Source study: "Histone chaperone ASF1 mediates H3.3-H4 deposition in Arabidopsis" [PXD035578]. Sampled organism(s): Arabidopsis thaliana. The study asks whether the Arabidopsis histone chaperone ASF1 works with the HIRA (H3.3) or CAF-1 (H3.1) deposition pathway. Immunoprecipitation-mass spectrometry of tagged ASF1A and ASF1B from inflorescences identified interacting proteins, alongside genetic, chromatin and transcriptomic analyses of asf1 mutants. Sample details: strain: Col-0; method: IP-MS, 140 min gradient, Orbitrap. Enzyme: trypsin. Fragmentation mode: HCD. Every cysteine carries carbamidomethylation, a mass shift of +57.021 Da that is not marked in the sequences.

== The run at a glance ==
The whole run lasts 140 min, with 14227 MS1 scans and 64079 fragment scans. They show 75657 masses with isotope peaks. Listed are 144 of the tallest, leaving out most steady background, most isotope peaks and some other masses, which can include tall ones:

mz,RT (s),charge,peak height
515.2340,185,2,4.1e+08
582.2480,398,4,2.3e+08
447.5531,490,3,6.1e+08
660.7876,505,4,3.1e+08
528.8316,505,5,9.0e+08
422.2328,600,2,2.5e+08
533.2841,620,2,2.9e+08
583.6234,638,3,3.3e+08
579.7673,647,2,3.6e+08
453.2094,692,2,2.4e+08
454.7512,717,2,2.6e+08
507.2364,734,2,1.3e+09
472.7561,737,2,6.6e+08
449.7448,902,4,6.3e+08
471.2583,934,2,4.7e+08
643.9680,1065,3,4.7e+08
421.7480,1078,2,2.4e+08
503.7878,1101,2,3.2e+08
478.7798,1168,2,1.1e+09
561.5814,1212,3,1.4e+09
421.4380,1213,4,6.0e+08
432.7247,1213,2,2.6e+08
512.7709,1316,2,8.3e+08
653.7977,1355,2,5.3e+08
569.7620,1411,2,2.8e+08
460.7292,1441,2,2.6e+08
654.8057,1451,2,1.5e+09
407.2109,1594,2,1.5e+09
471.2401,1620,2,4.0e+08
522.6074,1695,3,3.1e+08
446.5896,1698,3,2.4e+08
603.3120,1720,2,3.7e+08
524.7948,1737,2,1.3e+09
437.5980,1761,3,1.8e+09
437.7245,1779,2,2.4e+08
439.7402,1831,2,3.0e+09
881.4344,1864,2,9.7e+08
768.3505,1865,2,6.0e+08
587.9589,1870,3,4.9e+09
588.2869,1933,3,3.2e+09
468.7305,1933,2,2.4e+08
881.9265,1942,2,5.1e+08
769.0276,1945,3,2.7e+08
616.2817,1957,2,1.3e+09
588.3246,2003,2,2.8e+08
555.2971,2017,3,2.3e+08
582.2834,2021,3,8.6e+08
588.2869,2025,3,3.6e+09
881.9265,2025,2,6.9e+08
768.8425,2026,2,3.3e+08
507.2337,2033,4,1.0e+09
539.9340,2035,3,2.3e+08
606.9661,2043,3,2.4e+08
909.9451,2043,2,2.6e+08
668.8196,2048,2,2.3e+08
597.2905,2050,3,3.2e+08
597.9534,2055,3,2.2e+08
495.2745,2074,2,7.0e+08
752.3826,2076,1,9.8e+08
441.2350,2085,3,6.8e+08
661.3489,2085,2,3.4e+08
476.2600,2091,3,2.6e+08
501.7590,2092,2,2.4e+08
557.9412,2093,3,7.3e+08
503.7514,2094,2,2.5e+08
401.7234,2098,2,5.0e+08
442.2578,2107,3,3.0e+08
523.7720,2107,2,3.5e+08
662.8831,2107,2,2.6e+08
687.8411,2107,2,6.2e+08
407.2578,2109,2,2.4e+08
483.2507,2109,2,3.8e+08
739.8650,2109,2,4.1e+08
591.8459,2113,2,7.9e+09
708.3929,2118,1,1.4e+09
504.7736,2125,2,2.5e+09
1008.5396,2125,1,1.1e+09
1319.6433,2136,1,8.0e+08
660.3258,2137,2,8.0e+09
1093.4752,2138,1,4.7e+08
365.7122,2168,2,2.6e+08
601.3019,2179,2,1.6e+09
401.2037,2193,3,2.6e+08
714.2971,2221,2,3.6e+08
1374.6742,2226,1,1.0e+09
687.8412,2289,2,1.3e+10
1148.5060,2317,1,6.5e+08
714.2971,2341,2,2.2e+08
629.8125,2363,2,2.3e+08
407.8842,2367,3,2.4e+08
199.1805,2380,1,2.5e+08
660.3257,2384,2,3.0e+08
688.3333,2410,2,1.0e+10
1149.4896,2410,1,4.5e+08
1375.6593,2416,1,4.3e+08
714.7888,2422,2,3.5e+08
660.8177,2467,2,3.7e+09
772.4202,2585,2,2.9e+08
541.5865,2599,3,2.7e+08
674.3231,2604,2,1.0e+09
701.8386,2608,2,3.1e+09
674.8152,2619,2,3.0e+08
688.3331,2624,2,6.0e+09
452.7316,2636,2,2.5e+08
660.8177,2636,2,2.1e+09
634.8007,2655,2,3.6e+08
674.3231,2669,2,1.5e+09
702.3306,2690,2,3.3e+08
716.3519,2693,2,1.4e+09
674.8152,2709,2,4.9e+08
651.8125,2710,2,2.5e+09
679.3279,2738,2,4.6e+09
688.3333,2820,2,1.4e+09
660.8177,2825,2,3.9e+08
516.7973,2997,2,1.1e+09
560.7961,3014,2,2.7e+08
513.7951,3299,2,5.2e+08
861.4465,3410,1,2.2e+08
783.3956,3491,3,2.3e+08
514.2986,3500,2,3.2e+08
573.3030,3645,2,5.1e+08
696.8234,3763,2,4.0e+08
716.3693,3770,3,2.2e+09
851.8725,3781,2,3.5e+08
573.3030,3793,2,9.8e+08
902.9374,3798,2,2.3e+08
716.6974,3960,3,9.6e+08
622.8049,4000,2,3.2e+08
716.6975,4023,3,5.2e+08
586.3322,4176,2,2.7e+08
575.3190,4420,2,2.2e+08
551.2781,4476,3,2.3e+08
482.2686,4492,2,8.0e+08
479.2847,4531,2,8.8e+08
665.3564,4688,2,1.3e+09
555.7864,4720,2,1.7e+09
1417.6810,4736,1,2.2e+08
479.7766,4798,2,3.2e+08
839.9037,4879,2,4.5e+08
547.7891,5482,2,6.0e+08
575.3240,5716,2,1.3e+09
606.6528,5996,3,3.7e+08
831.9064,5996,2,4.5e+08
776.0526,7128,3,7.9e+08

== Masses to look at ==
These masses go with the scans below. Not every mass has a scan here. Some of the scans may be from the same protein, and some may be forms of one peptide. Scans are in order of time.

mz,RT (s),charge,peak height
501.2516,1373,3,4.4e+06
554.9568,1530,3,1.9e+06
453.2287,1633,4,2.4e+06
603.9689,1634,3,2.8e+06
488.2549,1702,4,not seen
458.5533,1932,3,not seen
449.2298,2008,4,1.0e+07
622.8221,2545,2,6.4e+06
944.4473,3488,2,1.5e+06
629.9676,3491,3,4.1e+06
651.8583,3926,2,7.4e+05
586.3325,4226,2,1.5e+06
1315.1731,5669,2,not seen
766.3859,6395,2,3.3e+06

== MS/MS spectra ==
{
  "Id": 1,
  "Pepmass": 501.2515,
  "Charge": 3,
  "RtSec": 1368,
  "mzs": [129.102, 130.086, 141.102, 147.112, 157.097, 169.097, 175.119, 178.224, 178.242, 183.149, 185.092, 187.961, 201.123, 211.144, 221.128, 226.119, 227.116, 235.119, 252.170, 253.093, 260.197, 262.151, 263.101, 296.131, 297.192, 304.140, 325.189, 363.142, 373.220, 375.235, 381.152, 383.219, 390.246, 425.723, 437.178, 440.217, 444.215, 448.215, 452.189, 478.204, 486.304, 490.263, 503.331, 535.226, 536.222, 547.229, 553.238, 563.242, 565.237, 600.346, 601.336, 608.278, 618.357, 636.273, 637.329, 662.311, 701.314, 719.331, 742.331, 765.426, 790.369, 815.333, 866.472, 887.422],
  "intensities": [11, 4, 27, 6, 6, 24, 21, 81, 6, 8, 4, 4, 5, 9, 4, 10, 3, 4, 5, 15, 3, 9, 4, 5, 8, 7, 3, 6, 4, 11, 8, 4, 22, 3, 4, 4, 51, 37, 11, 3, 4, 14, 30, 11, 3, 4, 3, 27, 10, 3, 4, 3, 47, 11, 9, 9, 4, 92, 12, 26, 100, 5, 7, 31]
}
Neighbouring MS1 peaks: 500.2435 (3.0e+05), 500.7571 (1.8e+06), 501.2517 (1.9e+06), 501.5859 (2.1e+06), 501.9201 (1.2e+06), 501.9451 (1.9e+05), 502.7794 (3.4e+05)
Proposed peptide: SPHDQATFDISRK (prob. 0.99)
Source protein: Probable transcription factor At5g28040 (At5g28040, F4K5T4)
Assignments: 129.102: y1-H2O | 130.086: y1-NH3 | 147.112: y1 | 157.097: a2 | 185.092: b2 | 252.170: y4(2+) | 304.140: b3-H2O | 373.220: y3-NH3 | 381.152: internal HDQ | 383.219: y6(2+) | 390.246: y3 | 437.178: b4 | 452.189: internal HDQA | 478.204: internal PHDQ | 486.304: y4-NH3 | 503.331: y4 | 547.229: b5-H2O | 565.237: b5 | 600.346: y5-H2O | 601.336: y5-NH3 | 608.278: a6 | 618.357: y5 | 636.273: b6 | 765.426: y6 | 866.472: y7

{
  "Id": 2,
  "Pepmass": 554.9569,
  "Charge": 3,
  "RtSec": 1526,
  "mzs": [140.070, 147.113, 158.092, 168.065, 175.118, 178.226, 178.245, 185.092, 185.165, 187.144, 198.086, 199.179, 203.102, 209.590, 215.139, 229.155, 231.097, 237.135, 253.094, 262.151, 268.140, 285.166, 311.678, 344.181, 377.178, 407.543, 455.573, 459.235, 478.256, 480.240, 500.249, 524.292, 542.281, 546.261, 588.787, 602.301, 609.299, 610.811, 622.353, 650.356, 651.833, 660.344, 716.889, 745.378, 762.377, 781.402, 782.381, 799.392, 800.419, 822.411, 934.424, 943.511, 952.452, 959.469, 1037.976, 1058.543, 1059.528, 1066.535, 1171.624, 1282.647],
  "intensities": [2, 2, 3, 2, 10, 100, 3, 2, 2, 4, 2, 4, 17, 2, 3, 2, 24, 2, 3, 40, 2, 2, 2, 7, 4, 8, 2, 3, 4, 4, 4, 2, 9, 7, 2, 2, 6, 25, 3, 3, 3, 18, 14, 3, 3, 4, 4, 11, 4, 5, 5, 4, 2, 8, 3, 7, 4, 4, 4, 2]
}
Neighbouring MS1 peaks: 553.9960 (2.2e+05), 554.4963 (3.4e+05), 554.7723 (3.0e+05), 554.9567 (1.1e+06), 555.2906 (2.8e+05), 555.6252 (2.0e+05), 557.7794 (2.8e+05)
Proposed peptide: TEIVHQRPPIDDSR (prob. 0.99)
Source protein: Probable transcription factor At5g28040 (At5g28040, F4K5T4) (or a close relative)
Assignments: 158.092: y1-NH3 | 175.118: y1 | 203.102: a2 | 231.097: b2 | 237.135: internal VH | 262.151: y2 | 285.166: internal QR | 344.181: b3 | 377.178: y3 | 478.256: y8(2+) | 542.281: y9(2+) | 602.301: y10-NH3(2+) | 610.811: y10(2+) | 651.833: y11-NH3(2+) | 660.344: y11(2+) | 716.889: y12(2+) | 781.402: y13(2+) | 799.392: y7 | 943.511: b8-H2O | 1066.535: y9-NH3

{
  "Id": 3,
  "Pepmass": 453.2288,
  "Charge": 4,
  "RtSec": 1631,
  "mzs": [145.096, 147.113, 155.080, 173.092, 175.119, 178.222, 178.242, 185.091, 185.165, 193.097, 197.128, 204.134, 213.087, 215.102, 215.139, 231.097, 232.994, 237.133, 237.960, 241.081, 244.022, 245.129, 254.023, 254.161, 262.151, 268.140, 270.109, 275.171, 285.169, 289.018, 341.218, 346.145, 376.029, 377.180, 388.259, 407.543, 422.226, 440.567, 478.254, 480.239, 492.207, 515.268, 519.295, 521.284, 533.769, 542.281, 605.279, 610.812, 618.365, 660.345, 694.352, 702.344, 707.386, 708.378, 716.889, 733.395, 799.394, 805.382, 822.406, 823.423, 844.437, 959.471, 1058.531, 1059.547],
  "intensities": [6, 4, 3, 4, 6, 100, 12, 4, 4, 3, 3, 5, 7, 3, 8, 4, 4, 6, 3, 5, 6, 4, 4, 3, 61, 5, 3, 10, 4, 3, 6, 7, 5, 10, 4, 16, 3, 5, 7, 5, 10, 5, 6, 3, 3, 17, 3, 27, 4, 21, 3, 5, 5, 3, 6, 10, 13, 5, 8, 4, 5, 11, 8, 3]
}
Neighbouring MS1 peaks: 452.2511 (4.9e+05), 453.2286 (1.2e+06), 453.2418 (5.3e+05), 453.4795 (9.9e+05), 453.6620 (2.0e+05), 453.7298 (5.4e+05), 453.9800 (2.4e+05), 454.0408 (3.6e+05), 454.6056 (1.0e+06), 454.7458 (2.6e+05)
Against scan 2, the neutral mass is about 147.04 Da heavier. The peaks in common include that scan's y2, y3, y7, y8(2+), y9(2+), y10(2+), y11(2+) and y12(2+).
Proposed peptide: M[Oxidation]TEIVHQRPPIDDSR (prob. 0.99)
Source protein: Probable transcription factor At5g28040 (At5g28040, F4K5T4) (or a close relative)
Assignments: 175.119: y1 | 185.091: b2-CH4SO | 213.087: internal TE-H2O | 231.097: internal TE | 237.133: internal VH | 245.129: y2-NH3 | 254.161: internal RP | 262.151: y2 | 285.169: internal QR | 377.180: y3 | 407.543: y10(3+) | 422.226: internal HQR | 440.567: y11(3+) | 478.254: y8(2+) | 492.207: y4 | 533.769: y9-NH3(2+) | 542.281: y9(2+) | 610.812: y10(2+) | 660.345: y11(2+) | 702.344: y6 | 708.378: y12-NH3(2+) | 716.889: y12(2+) | 799.394: y7 | 823.423: y14-NH3(2+)

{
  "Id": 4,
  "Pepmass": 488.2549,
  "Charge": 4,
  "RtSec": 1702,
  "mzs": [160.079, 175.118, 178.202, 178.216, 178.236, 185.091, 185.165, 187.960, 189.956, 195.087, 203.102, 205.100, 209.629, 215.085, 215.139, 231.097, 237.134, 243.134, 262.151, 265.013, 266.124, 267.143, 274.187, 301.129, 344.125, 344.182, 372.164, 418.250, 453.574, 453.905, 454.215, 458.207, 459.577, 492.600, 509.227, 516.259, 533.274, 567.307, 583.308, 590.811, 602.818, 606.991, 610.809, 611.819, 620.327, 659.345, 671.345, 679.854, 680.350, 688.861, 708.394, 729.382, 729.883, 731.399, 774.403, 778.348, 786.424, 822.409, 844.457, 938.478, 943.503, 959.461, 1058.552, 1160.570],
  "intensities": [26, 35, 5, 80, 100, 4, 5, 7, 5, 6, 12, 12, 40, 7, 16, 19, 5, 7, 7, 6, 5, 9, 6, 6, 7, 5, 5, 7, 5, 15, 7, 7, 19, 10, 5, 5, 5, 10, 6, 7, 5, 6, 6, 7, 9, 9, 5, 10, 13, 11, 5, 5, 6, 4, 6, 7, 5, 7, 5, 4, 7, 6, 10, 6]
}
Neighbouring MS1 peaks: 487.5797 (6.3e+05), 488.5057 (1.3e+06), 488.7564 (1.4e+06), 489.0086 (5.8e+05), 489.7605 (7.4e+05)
Proposed peptide: MTEIVHQRPPIDDSRR (prob. 0.90)
Source protein: Probable transcription factor At5g28040 (At5g28040, F4K5T4) (or a close relative)
Assignments: 175.118: y1 | 205.100: a2 | 209.629: y3(2+) | 215.085: b2-H2O | 267.143: y4(2+) | 344.125: b3-H2O | 344.182: internal TEI | 418.250: y3 | 459.577: y11(3+) | 492.600: y12(3+) | 516.259: y4-NH3 | 533.274: y4 | 606.991: y15(3+) | 611.819: y10-NH3(2+) | 620.327: y10(2+) | 679.854: y11-H2O(2+) | 680.350: y11-NH3(2+) | 688.861: y11(2+) | 729.382: y12-H2O(2+) | 729.883: y12-NH3(2+) | 786.424: y13-NH3(2+) | 938.478: y8-NH3

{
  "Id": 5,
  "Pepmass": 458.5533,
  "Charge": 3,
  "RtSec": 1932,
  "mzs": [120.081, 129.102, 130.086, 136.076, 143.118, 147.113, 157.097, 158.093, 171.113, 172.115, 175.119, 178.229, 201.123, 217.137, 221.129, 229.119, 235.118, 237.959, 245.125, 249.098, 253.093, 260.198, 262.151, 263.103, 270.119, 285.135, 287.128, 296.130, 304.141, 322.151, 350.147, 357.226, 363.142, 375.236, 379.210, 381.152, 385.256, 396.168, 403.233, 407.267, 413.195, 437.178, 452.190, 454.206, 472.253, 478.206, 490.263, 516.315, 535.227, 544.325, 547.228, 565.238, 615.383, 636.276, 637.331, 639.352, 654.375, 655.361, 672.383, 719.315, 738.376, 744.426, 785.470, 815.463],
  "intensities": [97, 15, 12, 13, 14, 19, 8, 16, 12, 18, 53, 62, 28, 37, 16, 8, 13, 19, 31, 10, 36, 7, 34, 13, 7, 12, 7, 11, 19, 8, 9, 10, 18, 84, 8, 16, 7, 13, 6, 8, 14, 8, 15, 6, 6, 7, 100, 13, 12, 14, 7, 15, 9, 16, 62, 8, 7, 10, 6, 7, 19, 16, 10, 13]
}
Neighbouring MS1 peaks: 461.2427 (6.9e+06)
Relative to scan 1, the neutral mass is about 128.09 Da lighter. Shared peaks include that scan's b4, b5 and b6. Shifted by that mass: scan 1's y3 to 262.151 (y2 here), y4 to 375.236 (y3 here), y5 to 490.263 (y4 here), y6 to 637.331 (y5 here), y7 to 738.376 (y6 here).
Proposed peptide: SPHDQATFDISR (prob. 0.99)
Source protein: Probable transcription factor At5g28040 (At5g28040, F4K5T4)
Assignments: 120.081: Imm-F | 157.097: a2 | 158.093: y1-NH3 | 175.119: y1 | 201.123: internal IS | 229.119: internal DI | 235.118: internal PH | 245.125: y2-NH3 | 253.093: internal HD | 262.151: y2 | 263.103: internal FD | 304.141: b3-H2O | 322.151: b3 | 350.147: internal PHD | 357.226: y3-H2O | 375.236: y3 | 381.152: internal HDQ | 437.178: b4 | 452.190: internal HDQA | 472.253: y4-H2O | 478.206: internal PHDQ | 490.263: y4 | 547.228: b5-H2O | 565.238: b5 | 636.276: b6 | 637.331: y5 | 719.315: b7-H2O | 738.376: y6

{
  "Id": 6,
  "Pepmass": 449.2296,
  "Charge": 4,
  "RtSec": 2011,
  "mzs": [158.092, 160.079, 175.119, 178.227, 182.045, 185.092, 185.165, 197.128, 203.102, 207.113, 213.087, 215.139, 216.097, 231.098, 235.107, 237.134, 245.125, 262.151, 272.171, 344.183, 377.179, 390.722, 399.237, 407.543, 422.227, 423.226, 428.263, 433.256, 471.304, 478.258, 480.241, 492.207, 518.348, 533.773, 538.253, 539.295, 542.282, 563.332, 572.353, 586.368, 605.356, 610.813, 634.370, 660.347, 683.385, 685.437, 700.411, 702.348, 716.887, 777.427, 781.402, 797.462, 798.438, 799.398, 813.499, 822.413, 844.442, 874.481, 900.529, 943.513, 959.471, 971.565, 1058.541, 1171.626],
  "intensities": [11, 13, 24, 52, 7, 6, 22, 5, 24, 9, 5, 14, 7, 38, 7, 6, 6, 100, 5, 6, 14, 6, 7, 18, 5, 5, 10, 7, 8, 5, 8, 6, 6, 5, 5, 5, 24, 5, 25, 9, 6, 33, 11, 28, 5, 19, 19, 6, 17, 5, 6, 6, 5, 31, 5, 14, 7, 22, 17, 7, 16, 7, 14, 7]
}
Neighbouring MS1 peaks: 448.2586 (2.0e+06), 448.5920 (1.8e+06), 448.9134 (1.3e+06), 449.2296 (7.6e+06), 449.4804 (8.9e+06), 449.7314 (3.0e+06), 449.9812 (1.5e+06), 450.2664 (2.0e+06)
Relative to scan 3, this peptide measures about 16.00 Da lighter. The peaks in common include that scan's y6, y7, y8(2+), y9(2+), y10(2+), y10(3+), y11(2+) and y12(2+).
Proposed peptide: MTEIVHQRPPIDDSR (prob. 0.99)
Source protein: Probable transcription factor At5g28040 (At5g28040, F4K5T4) (or a close relative)
Assignments: 158.092: y1-NH3 | 175.119: y1 | 245.125: y2-NH3 | 262.151: y2 | 344.183: internal TEI | 377.179: y3 | 407.543: y10(3+) | 422.227: internal HQR | 423.226: internal PPID | 478.258: y8(2+) | 492.207: y4 | 533.773: y9-NH3(2+) | 538.253: internal PPIDD | 542.282: y9(2+) | 610.813: y10(2+) | 660.347: y11(2+) | 702.348: y6 | 716.887: y12(2+) | 781.402: y13(2+) | 799.398: y7
Probably co-isolated: VIYASQITAKPR/3 at m/z 449.60, with 272.171: y2 | 471.304: y4 | 572.353: y5 | 685.437: y6 | 813.499: y7 | 900.529: y8 | 971.565: y9

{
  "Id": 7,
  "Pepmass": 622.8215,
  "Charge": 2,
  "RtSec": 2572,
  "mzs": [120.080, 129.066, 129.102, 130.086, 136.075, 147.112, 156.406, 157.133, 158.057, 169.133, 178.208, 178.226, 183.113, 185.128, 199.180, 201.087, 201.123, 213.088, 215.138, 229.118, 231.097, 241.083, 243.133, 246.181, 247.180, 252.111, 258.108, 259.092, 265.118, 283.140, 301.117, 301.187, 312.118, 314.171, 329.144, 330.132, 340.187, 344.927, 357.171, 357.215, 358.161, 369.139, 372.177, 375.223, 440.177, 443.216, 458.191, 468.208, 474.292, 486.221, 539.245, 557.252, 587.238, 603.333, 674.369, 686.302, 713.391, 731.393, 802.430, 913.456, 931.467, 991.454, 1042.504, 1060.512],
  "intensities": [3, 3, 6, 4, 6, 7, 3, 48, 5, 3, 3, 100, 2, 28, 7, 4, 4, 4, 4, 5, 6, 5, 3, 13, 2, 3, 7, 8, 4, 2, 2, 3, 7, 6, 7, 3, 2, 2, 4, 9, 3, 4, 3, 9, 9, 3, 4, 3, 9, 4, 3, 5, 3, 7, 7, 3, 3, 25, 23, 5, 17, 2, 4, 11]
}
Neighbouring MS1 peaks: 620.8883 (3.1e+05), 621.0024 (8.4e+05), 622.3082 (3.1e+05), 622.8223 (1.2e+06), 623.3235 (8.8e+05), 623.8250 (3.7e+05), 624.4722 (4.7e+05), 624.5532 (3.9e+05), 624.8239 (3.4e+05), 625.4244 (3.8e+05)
Proposed peptide: not identified

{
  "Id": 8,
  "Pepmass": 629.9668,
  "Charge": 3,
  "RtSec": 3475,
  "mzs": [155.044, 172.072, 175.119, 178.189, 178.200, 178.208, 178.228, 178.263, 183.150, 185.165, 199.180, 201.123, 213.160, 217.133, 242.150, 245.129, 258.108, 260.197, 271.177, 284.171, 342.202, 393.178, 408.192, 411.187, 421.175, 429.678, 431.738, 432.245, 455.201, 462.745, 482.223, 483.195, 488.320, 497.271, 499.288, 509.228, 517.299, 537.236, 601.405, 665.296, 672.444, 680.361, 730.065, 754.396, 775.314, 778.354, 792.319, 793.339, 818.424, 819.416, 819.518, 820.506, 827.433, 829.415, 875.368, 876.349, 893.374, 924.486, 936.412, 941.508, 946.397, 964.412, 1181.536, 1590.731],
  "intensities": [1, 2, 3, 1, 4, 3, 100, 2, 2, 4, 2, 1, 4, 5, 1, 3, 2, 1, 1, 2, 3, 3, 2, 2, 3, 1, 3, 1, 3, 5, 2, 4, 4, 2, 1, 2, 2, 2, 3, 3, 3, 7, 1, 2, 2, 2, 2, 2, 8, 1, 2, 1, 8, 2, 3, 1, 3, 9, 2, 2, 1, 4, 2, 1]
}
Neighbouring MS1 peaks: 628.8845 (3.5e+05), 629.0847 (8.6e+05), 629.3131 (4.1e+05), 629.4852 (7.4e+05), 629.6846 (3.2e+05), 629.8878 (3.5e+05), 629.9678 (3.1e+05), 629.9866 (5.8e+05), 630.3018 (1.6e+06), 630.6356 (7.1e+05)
Proposed peptide: GNSSHPPDTAPFYEQIK (prob. 0.99)
Source protein: Probable transcription factor At5g28040 (At5g28040, F4K5T4)
Assignments: 155.044: b2-NH3 | 172.072: b2 | 260.197: y2 | 408.192: internal PFY | 411.187: internal PPDT | 421.175: internal YEQ | 455.201: a5 | 462.745: y7(2+) | 482.223: internal PPDTA | 483.195: b5 | 499.288: y4-H2O | 517.299: y4 | 537.236: internal PFYE | 665.296: internal PFYEQ | 680.361: y5 | 827.433: y6 | 875.368: b9-H2O | 876.349: b9-NH3 | 893.374: b9 | 924.486: y7 | 936.412: a10 | 946.397: b10-H2O | 964.412: b10

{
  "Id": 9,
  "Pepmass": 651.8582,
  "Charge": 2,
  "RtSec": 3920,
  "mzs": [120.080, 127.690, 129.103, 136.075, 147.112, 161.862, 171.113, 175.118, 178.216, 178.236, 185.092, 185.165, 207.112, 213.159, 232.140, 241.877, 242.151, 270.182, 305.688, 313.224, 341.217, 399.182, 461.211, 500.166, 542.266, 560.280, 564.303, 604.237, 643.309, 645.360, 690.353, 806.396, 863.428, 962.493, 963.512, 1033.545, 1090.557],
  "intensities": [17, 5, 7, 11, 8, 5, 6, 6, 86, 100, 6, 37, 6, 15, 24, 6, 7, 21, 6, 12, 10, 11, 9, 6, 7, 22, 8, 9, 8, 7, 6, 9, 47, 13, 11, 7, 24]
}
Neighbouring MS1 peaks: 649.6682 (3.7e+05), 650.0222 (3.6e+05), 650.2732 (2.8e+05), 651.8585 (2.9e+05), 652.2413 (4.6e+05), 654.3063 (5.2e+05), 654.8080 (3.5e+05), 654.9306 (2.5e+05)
Proposed peptide: VLGAVGGESCLIK (prob. 0.99)
Source protein: hypothetical protein (AT9943_LOCUS14298, A0A7G2EWY5)
Assignments: 129.103: y1-H2O | 147.112: y1 | 185.165: a2 | 213.159: b2 | 242.151: internal LGA | 270.182: b3 | 313.224: a4 | 341.217: b4 | 806.396: y7 | 863.428: y8 | 962.493: y9 | 1033.545: y10 | 1090.557: y11

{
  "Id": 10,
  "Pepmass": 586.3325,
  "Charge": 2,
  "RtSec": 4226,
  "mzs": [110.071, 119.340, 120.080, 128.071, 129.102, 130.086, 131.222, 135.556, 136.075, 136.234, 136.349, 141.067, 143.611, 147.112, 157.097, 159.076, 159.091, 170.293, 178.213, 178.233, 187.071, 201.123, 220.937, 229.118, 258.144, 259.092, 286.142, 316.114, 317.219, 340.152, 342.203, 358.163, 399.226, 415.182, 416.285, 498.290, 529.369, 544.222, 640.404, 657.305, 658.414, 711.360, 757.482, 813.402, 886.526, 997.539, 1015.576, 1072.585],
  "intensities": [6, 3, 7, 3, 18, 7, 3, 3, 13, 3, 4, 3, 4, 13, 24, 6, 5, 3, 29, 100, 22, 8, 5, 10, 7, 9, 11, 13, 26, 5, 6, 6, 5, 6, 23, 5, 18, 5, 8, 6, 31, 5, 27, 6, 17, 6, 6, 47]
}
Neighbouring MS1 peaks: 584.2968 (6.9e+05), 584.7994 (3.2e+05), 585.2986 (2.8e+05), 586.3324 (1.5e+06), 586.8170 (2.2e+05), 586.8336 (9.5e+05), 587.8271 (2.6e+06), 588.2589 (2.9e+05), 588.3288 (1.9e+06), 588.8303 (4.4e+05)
Proposed peptide: EDIGEVVLLGK (prob. 0.98)
Source protein: Protein tesmin/TSO1-like CXC 5 (TCX5, Q9SZD1)
Assignments: 129.102: y1-H2O | 130.086: y1-NH3 | 147.112: y1 | 317.219: y3 | 340.152: b3-H2O | 358.163: b3 | 415.182: b4 | 529.369: y5 | 544.222: b5 | 757.482: y7

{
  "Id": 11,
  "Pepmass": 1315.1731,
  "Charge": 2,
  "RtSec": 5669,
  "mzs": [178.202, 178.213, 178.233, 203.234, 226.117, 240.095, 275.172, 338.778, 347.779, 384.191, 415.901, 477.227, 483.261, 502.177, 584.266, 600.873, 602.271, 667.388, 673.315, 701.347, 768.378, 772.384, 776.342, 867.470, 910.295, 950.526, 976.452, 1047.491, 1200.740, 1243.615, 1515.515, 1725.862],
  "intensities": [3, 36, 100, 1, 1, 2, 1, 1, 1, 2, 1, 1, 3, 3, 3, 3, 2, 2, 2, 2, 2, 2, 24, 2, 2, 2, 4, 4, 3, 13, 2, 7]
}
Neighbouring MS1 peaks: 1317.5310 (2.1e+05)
Proposed peptide: SSSGTVTVALPAGSAVPVASIPSDSDQK with an M+1 precursor (prob. 0.90)
Source protein: Probable transcription factor At5g28040 (At5g28040, F4K5T4)
Assignments: 226.117: internal PAG | 275.172: y2 | 477.227: y4 | 502.177: internal PSDSD | 602.271: b7-H2O | 701.347: b8-H2O | 772.384: b9-H2O | 776.342: y7 | 976.452: y9 | 1047.491: y10 | 1243.615: y12 | 1725.862: y18

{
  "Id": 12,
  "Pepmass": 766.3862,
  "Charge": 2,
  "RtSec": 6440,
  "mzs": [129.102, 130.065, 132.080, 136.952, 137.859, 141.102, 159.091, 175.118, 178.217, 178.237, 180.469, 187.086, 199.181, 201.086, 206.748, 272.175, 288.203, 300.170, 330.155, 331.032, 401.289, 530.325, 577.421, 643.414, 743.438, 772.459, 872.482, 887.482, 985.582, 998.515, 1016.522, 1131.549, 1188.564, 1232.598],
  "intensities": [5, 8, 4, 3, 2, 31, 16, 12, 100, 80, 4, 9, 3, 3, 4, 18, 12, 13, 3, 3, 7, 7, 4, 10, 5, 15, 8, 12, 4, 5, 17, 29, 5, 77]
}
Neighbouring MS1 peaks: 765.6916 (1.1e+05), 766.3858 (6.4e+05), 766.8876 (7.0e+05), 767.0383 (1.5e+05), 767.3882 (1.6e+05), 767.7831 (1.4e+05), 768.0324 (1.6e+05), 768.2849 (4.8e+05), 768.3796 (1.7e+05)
Proposed peptide: LWTDEDEIELLR (prob. 0.99)
Source protein: Probable transcription factor At5g28040 (At5g28040, F4K5T4) (or a close relative)
Assignments: 159.091: Imm-W | 175.118: y1 | 272.175: a2 | 288.203: y2 | 300.170: b2 | 401.289: y3 | 530.325: y4 | 643.414: y5 | 772.459: y6 | 887.482: y7 | 998.515: y8-H2O | 1016.522: y8 | 1131.549: y9 | 1232.598: y10

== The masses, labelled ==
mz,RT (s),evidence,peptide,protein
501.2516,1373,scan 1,SPHDQATFDISRK,At5g28040
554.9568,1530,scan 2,TEIVHQRPPIDDSR,At5g28040 (or a close relative)
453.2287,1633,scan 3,M[Oxidation]TEIVHQRPPIDDSR,At5g28040 (or a close relative)
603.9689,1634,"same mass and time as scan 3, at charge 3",M[Oxidation]TEIVHQRPPIDDSR,At5g28040 (or a close relative)
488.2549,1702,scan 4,MTEIVHQRPPIDDSRR,At5g28040 (or a close relative)
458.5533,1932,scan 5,SPHDQATFDISR,At5g28040
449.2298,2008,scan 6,MTEIVHQRPPIDDSR,At5g28040 (or a close relative)
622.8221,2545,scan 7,unassigned,-
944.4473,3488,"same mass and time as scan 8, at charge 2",GNSSHPPDTAPFYEQIK,At5g28040
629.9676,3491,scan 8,GNSSHPPDTAPFYEQIK,At5g28040
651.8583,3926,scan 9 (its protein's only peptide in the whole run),VLGAVGGESCLIK,hypothetical protein (A0A7G2EWY5) (rests on one peptide)
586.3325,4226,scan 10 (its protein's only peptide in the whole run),EDIGEVVLLGK,TCX5 (rests on one peptide)
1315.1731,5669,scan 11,SSSGTVTVALPAGSAVPVASIPSDSDQK with an M+1 precursor,At5g28040
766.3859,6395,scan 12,LWTDEDEIELLR,At5g28040 (or a close relative)

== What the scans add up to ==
- Scans 1, 2, 3, 4, 5, 6, 8, 11 and 12: 8 peptides of Probable transcription factor At5g28040 (At5g28040, F4K5T4). These scans cover residues 77-104, 108-123, 128-139, 150-166 and 206-218 of its 427 residues. 4 of the peptides could also come from a close relative.